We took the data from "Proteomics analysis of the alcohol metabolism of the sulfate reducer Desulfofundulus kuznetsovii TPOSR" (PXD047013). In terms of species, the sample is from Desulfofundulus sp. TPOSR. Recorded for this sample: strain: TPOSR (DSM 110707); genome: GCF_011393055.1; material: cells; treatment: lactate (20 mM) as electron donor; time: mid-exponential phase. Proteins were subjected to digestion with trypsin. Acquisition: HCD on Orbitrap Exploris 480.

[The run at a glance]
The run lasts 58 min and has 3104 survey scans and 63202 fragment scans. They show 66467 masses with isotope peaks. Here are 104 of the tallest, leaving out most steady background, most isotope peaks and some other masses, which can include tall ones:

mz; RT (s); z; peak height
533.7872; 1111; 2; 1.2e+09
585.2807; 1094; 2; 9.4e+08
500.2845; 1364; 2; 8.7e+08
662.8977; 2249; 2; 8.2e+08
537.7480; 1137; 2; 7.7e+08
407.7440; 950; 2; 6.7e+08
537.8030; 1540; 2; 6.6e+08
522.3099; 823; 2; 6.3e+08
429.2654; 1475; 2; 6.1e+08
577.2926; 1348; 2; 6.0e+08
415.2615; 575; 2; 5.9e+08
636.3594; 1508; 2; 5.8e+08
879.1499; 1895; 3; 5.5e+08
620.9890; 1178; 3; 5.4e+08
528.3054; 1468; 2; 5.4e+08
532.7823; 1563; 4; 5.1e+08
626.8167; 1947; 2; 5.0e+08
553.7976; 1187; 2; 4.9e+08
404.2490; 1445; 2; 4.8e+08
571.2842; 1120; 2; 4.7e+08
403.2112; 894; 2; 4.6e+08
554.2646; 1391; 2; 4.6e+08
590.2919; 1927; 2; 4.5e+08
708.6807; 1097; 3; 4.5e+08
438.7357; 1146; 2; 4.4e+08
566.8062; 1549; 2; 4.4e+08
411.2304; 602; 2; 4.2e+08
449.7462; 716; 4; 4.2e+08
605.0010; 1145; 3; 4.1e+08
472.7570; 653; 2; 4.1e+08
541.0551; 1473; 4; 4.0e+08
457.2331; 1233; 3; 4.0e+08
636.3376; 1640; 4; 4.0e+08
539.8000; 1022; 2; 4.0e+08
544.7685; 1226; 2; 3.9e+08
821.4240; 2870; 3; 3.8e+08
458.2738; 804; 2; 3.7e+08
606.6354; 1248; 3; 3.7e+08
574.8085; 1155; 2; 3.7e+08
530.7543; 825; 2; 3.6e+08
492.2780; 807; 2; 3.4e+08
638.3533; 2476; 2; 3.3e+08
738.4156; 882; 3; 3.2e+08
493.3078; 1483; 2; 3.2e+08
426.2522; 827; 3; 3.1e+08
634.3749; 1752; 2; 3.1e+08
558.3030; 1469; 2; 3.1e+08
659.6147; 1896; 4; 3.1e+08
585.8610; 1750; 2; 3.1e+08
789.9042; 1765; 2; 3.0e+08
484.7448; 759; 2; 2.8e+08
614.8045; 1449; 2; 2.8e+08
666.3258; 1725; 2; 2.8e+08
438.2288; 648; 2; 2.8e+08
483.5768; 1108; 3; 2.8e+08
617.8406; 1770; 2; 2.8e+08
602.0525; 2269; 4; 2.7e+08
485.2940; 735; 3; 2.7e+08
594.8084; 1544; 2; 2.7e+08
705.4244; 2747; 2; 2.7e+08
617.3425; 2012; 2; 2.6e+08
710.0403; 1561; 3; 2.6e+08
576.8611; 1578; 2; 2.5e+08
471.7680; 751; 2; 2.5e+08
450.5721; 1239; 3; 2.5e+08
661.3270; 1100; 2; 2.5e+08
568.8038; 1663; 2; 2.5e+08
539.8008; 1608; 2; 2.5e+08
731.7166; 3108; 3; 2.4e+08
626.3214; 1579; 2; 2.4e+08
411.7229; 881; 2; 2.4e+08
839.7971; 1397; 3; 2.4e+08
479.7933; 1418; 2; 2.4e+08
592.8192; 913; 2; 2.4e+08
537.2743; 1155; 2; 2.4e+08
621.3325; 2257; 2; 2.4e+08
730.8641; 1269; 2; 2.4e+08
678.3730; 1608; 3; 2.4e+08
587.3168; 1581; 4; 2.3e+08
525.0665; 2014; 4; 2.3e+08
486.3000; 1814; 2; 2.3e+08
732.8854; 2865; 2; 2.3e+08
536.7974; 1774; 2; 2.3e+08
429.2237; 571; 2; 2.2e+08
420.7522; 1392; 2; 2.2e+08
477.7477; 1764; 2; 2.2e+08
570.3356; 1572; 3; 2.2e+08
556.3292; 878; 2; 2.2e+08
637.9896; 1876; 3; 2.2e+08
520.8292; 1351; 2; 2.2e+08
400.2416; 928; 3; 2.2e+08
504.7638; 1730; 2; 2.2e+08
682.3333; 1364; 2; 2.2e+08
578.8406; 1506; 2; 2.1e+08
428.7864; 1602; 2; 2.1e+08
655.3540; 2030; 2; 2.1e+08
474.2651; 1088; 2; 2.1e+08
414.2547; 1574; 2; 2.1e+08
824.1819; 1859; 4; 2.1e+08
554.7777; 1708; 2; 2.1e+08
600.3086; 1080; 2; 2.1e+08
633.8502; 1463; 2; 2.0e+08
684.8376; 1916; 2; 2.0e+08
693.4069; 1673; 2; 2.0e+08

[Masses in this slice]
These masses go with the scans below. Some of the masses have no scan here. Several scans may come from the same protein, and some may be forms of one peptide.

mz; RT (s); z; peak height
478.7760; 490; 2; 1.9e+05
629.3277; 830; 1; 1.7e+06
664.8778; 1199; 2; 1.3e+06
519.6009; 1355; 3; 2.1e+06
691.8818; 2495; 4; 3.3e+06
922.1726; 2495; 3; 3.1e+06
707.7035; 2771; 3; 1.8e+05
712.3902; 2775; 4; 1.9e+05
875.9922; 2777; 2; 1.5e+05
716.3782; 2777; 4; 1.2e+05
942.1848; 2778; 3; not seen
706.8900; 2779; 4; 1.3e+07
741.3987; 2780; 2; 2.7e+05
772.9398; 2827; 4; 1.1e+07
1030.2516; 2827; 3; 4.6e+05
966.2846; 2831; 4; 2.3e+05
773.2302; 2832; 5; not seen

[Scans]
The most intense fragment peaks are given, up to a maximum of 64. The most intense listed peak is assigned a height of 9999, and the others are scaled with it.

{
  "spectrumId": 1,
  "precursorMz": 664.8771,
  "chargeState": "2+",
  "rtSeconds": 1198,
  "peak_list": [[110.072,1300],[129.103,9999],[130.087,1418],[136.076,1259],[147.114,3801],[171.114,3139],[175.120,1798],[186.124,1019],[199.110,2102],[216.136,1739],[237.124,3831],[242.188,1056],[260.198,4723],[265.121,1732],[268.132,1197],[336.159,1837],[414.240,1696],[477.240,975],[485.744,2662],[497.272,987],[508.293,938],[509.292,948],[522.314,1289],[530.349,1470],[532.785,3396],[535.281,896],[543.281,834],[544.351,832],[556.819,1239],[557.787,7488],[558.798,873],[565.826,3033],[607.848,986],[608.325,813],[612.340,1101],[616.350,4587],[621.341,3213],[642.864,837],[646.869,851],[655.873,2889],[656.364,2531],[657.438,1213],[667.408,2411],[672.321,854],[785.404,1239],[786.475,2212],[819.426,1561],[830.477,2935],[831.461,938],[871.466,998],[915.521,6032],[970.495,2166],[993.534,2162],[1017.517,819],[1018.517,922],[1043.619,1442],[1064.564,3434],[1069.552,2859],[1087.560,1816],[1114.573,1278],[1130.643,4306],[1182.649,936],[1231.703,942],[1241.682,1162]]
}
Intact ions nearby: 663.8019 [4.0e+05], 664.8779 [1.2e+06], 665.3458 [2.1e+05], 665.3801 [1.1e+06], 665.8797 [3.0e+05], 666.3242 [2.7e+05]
Sequences that fit: {"PTSKEEINAVLK": 0.99}
Source protein: a variant or close relative of Glyceraldehyde-3-phosphate dehydrogenase (SAMN02745219_00963, A0A1M6DLS5, Desulfofundulus thermosubterraneus)
Interpreted peaks:
y1-H2O: 129.10
y8: 915.52
y2: 260.20
y11++: 616.35
y10: 1130.64
y1: 147.11
a2: 171.11
y10++: 565.83
precursor-H2O++: 655.87
b10: 1069.55
b9++: 485.74
precursor-NH3++: 656.36
y7: 786.48
b9: 970.50
b2: 199.11
int. SK: 216.14
b4: 414.24
y9: 1043.62
y1-NH3: 130.09
y9++: 522.31
y10-H2O++: 556.82
b7: 785.40
y6: 657.44
b3-H2O: 268.13
y2-H2O: 242.19
y11-NH3++: 607.85
b9-NH3++: 477.24
y11: 1231.70
b11: 1182.65
b10++: 535.28
b6: 672.32
b5: 543.28
y5: 544.35

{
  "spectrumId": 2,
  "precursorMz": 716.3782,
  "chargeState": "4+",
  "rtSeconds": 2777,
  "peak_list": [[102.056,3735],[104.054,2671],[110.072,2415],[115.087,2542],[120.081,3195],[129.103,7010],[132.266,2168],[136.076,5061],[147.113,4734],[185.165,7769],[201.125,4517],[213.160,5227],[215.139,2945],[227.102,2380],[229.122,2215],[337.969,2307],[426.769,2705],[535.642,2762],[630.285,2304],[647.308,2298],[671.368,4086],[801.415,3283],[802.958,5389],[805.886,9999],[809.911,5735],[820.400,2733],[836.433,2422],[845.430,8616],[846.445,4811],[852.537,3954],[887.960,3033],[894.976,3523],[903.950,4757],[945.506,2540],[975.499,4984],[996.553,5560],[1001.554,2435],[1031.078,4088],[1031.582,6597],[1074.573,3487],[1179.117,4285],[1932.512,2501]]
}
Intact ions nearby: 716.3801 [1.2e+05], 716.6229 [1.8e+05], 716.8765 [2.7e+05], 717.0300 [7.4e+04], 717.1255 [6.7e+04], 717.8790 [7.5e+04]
Sequences that fit: {"AALNHPELEVVAVNDLTDAGTLAHLLK + a potassium ion in place of a proton (+37.956 Da) (site open)": 0.40, "anything else": 0.60}
Source protein: Glyceraldehyde-3-phosphate dehydrogenase (SAMN02745219_00963, A0A1M6DLS5, Desulfofundulus thermosubterraneus), if the peptide is right
Interpreted peaks:
b15++: 805.89
y16++: 845.43
y1-H2O: 129.10
y15++: 809.91
b9: 975.50
b8: 846.45
b17-H2O++: 903.95
y1: 147.11
y8: 852.54
imm E: 102.06
y17++: 894.98
b10: 1074.57
y15-NH3++: 801.42
int. LT: 215.14
y8++: 426.77
a2: 115.09
y16-H2O++: 836.43
imm H: 110.07
int. PE: 227.10

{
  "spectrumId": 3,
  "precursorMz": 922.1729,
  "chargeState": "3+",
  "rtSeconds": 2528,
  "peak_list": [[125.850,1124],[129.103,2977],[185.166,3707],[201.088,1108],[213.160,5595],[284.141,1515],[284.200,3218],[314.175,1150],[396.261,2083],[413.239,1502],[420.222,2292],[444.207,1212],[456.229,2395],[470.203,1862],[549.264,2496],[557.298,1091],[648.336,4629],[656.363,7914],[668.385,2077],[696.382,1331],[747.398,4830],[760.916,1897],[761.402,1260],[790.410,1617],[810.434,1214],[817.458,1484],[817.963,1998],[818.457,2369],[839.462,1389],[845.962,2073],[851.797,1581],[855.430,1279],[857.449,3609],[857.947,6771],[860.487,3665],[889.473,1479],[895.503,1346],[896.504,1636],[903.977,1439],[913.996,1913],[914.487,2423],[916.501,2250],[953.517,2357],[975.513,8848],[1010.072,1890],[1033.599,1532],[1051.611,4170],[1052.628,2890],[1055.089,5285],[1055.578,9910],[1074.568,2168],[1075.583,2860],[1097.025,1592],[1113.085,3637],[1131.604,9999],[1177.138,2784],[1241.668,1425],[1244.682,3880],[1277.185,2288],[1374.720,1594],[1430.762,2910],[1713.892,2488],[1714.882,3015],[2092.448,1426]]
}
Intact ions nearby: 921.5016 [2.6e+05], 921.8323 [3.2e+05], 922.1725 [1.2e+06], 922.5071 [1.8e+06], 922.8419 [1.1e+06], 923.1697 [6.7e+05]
Sequences that fit: {"VLAEKDPGKLPWGELGVDIVVESTGR": 0.99}
Source protein: Glyceraldehyde-3-phosphate dehydrogenase (SAMN02745219_00963, A0A1M6DLS5, Desulfofundulus thermosubterraneus)
Interpreted peaks:
y11: 1131.60
y9: 975.51
b6: 656.36
y16++ M+1: 857.95
b2: 213.16
y20++: 1055.09
y7: 747.40
y6: 648.34
b10: 1051.61
y12: 1244.68
a2: 185.17
y8: 860.49
y16++: 857.45
b3: 284.20
y16 M+1: 1714.88
y14: 1430.76
y5: 549.26
y16: 1713.89
b15++ M+2: 818.46
y4: 420.22
precursor-NH3+++: 916.50
y10: 1074.57
int. PGKL: 396.26
b16++: 845.96
b15++ M+1: 817.96
y17++: 914.00
b14++: 760.92
int. PWGE: 470.20
b13-NH3: 1374.72
b10-H2O: 1033.60
int. PW: 284.14
b4: 413.24
b15++: 817.46
b17++: 895.50
b13++: 696.38
b8: 810.43
int. LAE: 314.18
int. AE: 201.09
y11-H2O++: 557.30

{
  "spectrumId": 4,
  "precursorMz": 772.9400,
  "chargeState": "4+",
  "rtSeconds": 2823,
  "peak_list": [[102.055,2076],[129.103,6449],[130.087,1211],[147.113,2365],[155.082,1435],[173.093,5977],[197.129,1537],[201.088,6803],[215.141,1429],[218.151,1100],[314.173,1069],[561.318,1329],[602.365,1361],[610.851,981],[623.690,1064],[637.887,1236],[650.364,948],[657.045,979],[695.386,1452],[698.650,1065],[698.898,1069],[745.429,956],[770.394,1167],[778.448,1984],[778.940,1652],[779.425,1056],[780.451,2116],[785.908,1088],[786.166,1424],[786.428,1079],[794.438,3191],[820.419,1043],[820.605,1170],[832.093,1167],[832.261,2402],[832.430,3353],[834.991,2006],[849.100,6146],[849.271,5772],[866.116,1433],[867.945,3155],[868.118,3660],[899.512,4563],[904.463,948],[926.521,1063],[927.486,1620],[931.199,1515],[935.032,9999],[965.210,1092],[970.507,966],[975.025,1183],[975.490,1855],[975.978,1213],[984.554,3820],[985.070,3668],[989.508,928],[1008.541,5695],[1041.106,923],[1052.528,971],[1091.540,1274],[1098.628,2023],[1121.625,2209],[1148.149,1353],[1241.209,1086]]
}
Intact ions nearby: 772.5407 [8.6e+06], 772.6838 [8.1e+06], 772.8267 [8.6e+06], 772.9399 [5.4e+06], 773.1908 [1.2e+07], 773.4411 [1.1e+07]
Sequences that fit: {"VPTPNVSVVDLVAELARPTSKEEINAVLK": 0.90}
Source protein: a variant or close relative of Glyceraldehyde-3-phosphate dehydrogenase (SAMN02745219_00963, A0A1M6DLS5, Desulfofundulus thermosubterraneus)
Interpreted peaks:
y17++: 935.03
y1-H2O: 129.10
b10: 1008.54
y16++: 899.51
b8: 794.44
y1: 147.11
b11: 1121.63
imm E: 102.06
y20++: 1098.63
y15++: 834.99
y14++: 778.45
b2: 197.13
y26+++: 931.20
y21++: 1148.15
y1-NH3: 130.09
y23++: 1241.21
int. VVD: 314.17
y26++++ M+1: 698.90
y26++++: 698.65
y17+++: 623.69
y17-NH3++: 926.52
y19++: 1041.11

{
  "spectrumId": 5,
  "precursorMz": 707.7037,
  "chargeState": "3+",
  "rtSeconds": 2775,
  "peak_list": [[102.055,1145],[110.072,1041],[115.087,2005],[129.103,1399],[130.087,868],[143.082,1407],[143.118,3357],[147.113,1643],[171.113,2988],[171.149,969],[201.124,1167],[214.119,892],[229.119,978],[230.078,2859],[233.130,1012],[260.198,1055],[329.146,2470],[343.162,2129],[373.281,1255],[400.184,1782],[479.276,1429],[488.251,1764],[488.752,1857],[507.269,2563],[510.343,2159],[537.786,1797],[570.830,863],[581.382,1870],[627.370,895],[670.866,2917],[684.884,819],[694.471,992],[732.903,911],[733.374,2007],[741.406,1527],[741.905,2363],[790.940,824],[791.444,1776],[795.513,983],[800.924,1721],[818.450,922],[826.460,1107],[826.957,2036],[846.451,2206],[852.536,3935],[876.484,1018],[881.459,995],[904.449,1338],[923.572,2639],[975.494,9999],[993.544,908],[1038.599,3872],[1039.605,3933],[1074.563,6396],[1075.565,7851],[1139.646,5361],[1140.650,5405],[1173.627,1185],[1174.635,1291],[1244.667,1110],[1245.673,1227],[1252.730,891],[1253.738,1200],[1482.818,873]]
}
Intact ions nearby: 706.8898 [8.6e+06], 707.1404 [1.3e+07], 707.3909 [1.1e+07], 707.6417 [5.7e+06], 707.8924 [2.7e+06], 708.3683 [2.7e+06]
Sequences that fit: {"AALNHPELEVVAVN[Deamidated]DLTDAK selected as M+1": 0.85, "anything else": 0.15}
Source protein: a variant or close relative of Glyceraldehyde-3-phosphate dehydrogenase (SAMN02745219_00963, A0A1M6DLS5, Desulfofundulus thermosubterraneus)
Interpreted peaks:
b9: 975.49
b10 M+1: 1075.57
b10: 1074.56
b5: 507.27
b8: 846.45
a2: 115.09
b9++ M+1: 488.75
b10++: 537.79
b9++: 488.25
y1: 147.11
a5: 479.28
b2: 143.08
y1-H2O: 129.10
b11 M+1: 1174.64
b12 M+1: 1245.67
b11: 1173.63
y2-NH3: 201.12
imm E: 102.06
b12: 1244.67
imm H: 110.07
a8: 818.45
y1-NH3: 130.09

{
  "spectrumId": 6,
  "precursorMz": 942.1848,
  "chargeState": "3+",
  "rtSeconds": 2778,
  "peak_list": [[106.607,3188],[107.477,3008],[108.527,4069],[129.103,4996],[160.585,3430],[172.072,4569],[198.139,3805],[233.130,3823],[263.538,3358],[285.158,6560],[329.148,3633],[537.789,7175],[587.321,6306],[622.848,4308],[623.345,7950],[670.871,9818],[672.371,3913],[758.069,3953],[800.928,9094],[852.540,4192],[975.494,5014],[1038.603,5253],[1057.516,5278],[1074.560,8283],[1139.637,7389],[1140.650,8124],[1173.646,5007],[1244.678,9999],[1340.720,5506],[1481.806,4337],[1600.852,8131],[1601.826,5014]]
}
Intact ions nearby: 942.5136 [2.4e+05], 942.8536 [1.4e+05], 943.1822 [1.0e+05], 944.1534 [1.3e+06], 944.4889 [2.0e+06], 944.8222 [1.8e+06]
Sequences that fit: {"AALNHPELEVVAVNDLTDAGTLAHLLK": 0.90}
Source protein: Glyceraldehyde-3-phosphate dehydrogenase (SAMN02745219_00963, A0A1M6DLS5, Desulfofundulus thermosubterraneus)
Interpreted peaks:
b12: 1244.68
b10: 1074.56
y11 M+1: 1140.65
y11: 1139.64
b10++: 537.79
int. AVN: 285.16
b11++: 587.32
b10-NH3: 1057.52
y10: 1038.60
b9: 975.49
b11: 1173.65
y1-H2O: 129.10
y14: 1481.81
b12++: 622.85
y8: 852.54
b13++: 672.37
int. VND: 329.15

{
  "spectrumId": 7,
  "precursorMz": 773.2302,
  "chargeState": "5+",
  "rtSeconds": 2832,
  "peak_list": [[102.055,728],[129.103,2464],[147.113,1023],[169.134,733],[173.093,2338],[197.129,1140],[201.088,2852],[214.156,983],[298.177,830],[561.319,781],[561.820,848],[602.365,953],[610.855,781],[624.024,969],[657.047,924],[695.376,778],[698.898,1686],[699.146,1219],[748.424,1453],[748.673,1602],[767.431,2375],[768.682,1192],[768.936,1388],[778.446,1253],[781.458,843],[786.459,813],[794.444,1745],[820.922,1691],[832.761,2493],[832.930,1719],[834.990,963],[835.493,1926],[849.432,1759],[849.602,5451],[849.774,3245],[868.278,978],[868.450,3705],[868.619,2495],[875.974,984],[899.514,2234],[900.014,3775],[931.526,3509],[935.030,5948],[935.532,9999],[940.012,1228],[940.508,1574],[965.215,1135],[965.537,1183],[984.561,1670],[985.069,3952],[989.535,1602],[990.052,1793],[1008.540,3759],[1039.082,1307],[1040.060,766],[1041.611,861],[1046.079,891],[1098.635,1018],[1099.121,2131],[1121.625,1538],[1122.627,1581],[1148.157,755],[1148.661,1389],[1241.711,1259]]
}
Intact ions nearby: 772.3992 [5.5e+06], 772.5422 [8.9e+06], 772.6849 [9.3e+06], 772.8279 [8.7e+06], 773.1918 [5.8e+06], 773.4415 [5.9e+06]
Relative to scan 4, this peptide measures about 773.38 Da heavier. Recurring here: scan 4's y1, y14++, y15++, y16++, y17++, y20++ and y21++.
Sequences that fit: {"LNGMAMRVPTPNVSVVDLVAELARPTSKEEINAVLK": 0.90}
Source protein: a variant or close relative of Glyceraldehyde-3-phosphate dehydrogenase (SAMN02745219_00963, A0A1M6DLS5, Desulfofundulus thermosubterraneus)
Interpreted peaks:
y17++ M+1: 935.53
y17++: 935.03
y16++ M+1: 900.01
y1-H2O: 129.10
y16++: 899.51
y15++ M+1: 835.49
y18++: 984.56
b27+++: 940.51
y21++ M+1: 1148.66
y14++: 778.45
y1: 147.11
y20++: 1098.64
y15++: 834.99
y21++: 1148.16
imm E: 102.06

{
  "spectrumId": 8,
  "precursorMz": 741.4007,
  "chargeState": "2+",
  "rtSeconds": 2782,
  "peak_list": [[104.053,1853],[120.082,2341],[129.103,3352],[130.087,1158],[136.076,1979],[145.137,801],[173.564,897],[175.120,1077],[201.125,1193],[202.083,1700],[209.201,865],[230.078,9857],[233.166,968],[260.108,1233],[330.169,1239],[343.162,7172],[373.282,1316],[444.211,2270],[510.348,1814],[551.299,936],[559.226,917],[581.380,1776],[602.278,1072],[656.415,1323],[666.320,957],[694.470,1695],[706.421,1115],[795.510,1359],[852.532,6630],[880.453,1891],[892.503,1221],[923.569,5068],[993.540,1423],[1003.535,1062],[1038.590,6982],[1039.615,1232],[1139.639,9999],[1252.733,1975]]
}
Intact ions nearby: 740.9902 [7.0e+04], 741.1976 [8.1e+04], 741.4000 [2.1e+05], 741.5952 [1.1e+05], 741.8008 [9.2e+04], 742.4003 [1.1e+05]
Against scan 6, the neutral mass is about 1342.75 Da lighter. The peaks in common include scan 6's y8, y10 and y11.
Sequences that fit: {"NDLTDAGTLAHLLK": 0.90}
Source protein: Glyceraldehyde-3-phosphate dehydrogenase (SAMN02745219_00963, A0A1M6DLS5, Desulfofundulus thermosubterraneus)
Interpreted peaks:
y11: 1139.64
b2: 230.08
b3: 343.16
y10: 1038.59
y8: 852.53
y9: 923.57
y1-H2O: 129.10
b4: 444.21
y12: 1252.73
y4: 510.35
y5: 581.38
a2: 202.08
y6: 694.47
y7: 795.51
y3: 373.28
int. DLT: 330.17
y1-NH3: 130.09

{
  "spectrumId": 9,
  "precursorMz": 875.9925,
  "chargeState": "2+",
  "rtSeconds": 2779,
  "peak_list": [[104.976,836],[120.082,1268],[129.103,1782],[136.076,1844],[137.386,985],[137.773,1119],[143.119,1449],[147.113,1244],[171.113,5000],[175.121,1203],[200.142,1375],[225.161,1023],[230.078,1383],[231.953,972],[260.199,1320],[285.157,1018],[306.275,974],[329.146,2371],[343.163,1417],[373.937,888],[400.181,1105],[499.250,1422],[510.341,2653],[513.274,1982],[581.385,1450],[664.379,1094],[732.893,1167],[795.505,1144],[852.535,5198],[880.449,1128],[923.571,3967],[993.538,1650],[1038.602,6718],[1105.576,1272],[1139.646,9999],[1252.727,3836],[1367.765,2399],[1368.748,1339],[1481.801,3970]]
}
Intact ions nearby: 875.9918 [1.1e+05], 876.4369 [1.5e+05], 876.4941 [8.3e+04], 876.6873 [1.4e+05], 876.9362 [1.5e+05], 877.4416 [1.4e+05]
Compared with scan 8, this peptide measures about 269.18 Da heavier. Recurring here: scan 8's y4, y5, y7, y8, y9, y10, y11 and y12. Shifted by that mass: that scan's b2 to 499.25 (b5 here).
Sequences that fit: {"VAVNDLTDAGTLAHLLK": 0.99}
Source protein: Glyceraldehyde-3-phosphate dehydrogenase (SAMN02745219_00963, A0A1M6DLS5, Desulfofundulus thermosubterraneus)
Interpreted peaks:
y11: 1139.65
y10: 1038.60
y8: 852.54
b2: 171.11
y14: 1481.80
y9: 923.57
y12: 1252.73
y4: 510.34
y13: 1367.77
int. VND: 329.15
y1-H2O: 129.10
y5: 581.39
a2: 143.12
b5: 499.25
int. NDL: 343.16
int. ND: 230.08
y2: 260.20
y1: 147.11
y14-NH3++: 732.89
y7: 795.51
int. AVN: 285.16

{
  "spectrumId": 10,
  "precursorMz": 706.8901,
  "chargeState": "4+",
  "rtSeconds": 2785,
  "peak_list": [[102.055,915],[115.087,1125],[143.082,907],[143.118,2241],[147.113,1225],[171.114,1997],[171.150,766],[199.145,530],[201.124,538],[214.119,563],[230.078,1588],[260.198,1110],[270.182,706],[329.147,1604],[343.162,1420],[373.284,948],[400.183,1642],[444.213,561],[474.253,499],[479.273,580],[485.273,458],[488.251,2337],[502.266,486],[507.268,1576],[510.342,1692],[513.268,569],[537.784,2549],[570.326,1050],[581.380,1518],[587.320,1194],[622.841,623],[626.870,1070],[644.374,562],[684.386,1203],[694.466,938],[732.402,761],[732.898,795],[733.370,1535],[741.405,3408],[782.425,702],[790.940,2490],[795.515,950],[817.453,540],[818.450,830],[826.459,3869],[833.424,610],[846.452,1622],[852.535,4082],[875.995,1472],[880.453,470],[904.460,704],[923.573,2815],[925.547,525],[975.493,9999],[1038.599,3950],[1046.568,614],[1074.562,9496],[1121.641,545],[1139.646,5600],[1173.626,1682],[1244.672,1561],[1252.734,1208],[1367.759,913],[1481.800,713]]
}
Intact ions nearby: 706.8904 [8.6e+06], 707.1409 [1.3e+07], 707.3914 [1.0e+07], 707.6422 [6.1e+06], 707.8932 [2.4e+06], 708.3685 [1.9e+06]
Same neutral mass as scan 6, in a different charge state and at about the same time. The peaks in common include that scan's b11, b11++, b12, b12++, y8, y10, y11 and y14.
Sequences that fit: {"AALNHPELEVVAVNDLTDAGTLAHLLK": 0.99}
Source protein: Glyceraldehyde-3-phosphate dehydrogenase (SAMN02745219_00963, A0A1M6DLS5, Desulfofundulus thermosubterraneus)
Interpreted peaks:
b9: 975.49
b10: 1074.56
y11: 1139.65
y8: 852.54
y10: 1038.60
y16++: 826.46
y14++: 741.41
y9: 923.57
b10++: 537.78
y15++: 790.94
b9++: 488.25
int. VA-CO: 143.12
int. VA: 171.11
y4: 510.34
b11: 1173.63
int. AVND: 400.18
b8: 846.45
int. VND: 329.15
int. ND: 230.08
b5: 507.27
b12: 1244.67
b7: 733.37
y5: 581.38
y17++: 876.00
int. NDL: 343.16
y1: 147.11
y12: 1252.73
y13++: 684.39
b11++: 587.32
a2: 115.09
y2: 260.20
y12++: 626.87
y11++: 570.33
y7: 795.52
y3: 373.28
y6: 694.47
imm E: 102.06
y13: 1367.76
b2: 143.08
y14-NH3++: 732.90
int. VV-CO: 171.15
y14-H2O++: 732.40
y14: 1481.80
int. VVA: 270.18
y15-NH3++: 782.43
b12++: 622.84
a10: 1046.57
a5: 479.27
int. VN: 214.12
int. NDLT: 444.21
y11-H2O: 1121.64
y16-H2O++: 817.45
int. VV: 199.15

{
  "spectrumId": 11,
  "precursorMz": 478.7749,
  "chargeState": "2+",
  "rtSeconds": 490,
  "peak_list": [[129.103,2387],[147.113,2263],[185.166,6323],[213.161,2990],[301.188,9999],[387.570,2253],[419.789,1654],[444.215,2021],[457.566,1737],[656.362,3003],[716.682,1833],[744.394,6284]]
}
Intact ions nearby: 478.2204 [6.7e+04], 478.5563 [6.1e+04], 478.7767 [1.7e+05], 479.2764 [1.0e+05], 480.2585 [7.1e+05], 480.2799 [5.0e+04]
Sequences that fit: {"VLAEKDPGK": 0.90}
Source protein: Glyceraldehyde-3-phosphate dehydrogenase (SAMN02745219_00963, A0A1M6DLS5, Desulfofundulus thermosubterraneus)
Interpreted peaks:
y3: 301.19
a2: 185.17
y7: 744.39
b6: 656.36
b2: 213.16
y1-H2O: 129.10
y1: 147.11

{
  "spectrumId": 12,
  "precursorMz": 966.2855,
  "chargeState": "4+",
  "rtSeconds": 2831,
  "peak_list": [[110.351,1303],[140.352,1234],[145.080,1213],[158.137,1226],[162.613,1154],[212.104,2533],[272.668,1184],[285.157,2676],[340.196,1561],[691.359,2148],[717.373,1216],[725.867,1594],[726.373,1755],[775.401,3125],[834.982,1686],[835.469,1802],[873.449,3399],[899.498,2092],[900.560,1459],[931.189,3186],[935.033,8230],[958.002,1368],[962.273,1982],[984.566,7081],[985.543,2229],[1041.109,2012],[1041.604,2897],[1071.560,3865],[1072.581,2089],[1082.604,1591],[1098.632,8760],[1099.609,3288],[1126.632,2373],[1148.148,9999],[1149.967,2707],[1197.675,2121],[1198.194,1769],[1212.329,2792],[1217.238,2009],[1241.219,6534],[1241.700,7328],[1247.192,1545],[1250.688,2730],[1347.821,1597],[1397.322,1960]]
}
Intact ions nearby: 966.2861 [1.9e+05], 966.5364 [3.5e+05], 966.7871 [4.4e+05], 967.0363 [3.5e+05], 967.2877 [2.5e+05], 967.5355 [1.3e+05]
Same neutral mass as scan 7, in a different charge state and at about the same time. The peaks in common include scan 7's y15++, y16++, y17++, y18++, y20++ and y21++.
Sequences that fit: {"LNGMAMRVPTPNVSVVDLVAELARPTSKEEINAVLK": 0.90}
Source protein: a variant or close relative of Glyceraldehyde-3-phosphate dehydrogenase (SAMN02745219_00963, A0A1M6DLS5, Desulfofundulus thermosubterraneus)
Interpreted peaks:
y21++: 1148.15
y20++: 1098.63
y17++: 935.03
y18++: 984.57
y23++: 1241.22
b10: 1071.56
b8: 873.45
y26+++: 931.19
b15-H2O++: 775.40
y19++ M+1: 1041.60
y34+++: 1212.33
b3: 285.16
int. PN: 212.10
b13++: 691.36
y22++: 1197.68
y16++: 899.50
y19++: 1041.11
b14-NH3++: 726.37
y15++: 834.98
b14-H2O++: 725.87

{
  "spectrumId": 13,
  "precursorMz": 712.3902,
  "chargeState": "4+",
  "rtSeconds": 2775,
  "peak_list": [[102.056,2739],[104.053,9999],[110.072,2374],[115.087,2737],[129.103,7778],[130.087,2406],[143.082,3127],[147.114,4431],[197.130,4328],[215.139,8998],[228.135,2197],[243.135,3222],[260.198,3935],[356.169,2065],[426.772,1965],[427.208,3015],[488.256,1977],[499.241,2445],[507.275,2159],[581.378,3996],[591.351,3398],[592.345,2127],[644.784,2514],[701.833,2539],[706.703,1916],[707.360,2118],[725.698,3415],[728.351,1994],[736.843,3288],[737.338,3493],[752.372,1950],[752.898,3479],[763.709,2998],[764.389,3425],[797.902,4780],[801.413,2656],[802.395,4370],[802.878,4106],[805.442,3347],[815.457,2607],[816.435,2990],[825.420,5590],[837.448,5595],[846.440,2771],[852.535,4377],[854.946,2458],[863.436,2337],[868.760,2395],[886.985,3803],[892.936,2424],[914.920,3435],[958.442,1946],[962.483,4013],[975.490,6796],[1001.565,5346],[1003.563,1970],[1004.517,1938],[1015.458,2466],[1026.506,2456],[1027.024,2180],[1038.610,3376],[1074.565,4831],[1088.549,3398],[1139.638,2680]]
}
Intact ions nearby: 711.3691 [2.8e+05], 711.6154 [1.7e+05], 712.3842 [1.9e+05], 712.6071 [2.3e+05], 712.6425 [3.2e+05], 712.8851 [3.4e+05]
Relative to scan 6, the neutral mass is about 22.00 Da heavier. Shared peaks include scan 6's b9, b10, y8, y10 and y11.
Sequences that fit: {"AALNHPELEVVAVNDLTDAGTLAHLLK + a sodium ion in place of a proton (+21.982 Da) (site open)": 0.90}
Source protein: Glyceraldehyde-3-phosphate dehydrogenase (SAMN02745219_00963, A0A1M6DLS5, Desulfofundulus thermosubterraneus)
Interpreted peaks:
y1-H2O: 129.10
b9: 975.49
y16++: 837.45
b24+++: 825.42
b10: 1074.57
b15++: 797.90
y1: 147.11
y8: 852.54
b18++: 962.48
y5: 581.38
y2: 260.20
y17++: 886.99
y10: 1038.61
b2: 143.08
b8: 846.44
imm E: 102.06
a2: 115.09
y11: 1139.64
b20++: 1026.51
y1-NH3: 130.09
imm H: 110.07
b5: 507.28
b9++: 488.26
y8++: 426.77

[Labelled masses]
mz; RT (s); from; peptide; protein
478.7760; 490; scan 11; VLAEKDPGK; Glyceraldehyde-3-phosphate dehydrogenase (A0A1M6DLS5)
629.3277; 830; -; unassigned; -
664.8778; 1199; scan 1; PTSKEEINAVLK; a variant or close relative of Glyceraldehyde-3-phosphate dehydrogenase (A0A1M6DLS5)
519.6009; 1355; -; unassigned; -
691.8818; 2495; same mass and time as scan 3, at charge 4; VLAEKDPGKLPWGELGVDIVVESTGR; Glyceraldehyde-3-phosphate dehydrogenase (A0A1M6DLS5)
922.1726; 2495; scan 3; VLAEKDPGKLPWGELGVDIVVESTGR; Glyceraldehyde-3-phosphate dehydrogenase (A0A1M6DLS5)
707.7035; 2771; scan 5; AALNHPELEVVAVN[Deamidated]DLTDAK selected as M+1; a variant or close relative of Glyceraldehyde-3-phosphate dehydrogenase (A0A1M6DLS5)
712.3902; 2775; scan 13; AALNHPELEVVAVNDLTDAGTLAHLLK + a sodium ion in place of a proton (+21.982 Da) (site open); Glyceraldehyde-3-phosphate dehydrogenase (A0A1M6DLS5)
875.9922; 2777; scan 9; VAVNDLTDAGTLAHLLK; Glyceraldehyde-3-phosphate dehydrogenase (A0A1M6DLS5)
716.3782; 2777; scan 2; AALNHPELEVVAVNDLTDAGTLAHLLK + a potassium ion in place of a proton (+37.956 Da) (site open) (only a guess); Glyceraldehyde-3-phosphate dehydrogenase (A0A1M6DLS5), if the peptide is right
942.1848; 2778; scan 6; AALNHPELEVVAVNDLTDAGTLAHLLK; Glyceraldehyde-3-phosphate dehydrogenase (A0A1M6DLS5)
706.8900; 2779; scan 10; AALNHPELEVVAVNDLTDAGTLAHLLK; Glyceraldehyde-3-phosphate dehydrogenase (A0A1M6DLS5)
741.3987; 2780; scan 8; NDLTDAGTLAHLLK; Glyceraldehyde-3-phosphate dehydrogenase (A0A1M6DLS5)
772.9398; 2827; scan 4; VPTPNVSVVDLVAELARPTSKEEINAVLK; a variant or close relative of Glyceraldehyde-3-phosphate dehydrogenase (A0A1M6DLS5)
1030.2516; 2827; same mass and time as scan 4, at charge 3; VPTPNVSVVDLVAELARPTSKEEINAVLK; a variant or close relative of Glyceraldehyde-3-phosphate dehydrogenase (A0A1M6DLS5)
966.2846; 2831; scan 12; LNGMAMRVPTPNVSVVDLVAELARPTSKEEINAVLK; a variant or close relative of Glyceraldehyde-3-phosphate dehydrogenase (A0A1M6DLS5)
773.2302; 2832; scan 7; LNGMAMRVPTPNVSVVDLVAELARPTSKEEINAVLK; a variant or close relative of Glyceraldehyde-3-phosphate dehydrogenase (A0A1M6DLS5)

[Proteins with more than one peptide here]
- Scans 1, 3, 4, 5, 6, 7, 8, 9, 10, 11, 12 and 13: 9 peptides of Glyceraldehyde-3-phosphate dehydrogenase (SAMN02745219_00963, A0A1M6DLS5, Desulfofundulus thermosubterraneus) or of its close relatives. Scan 2 may belong here too.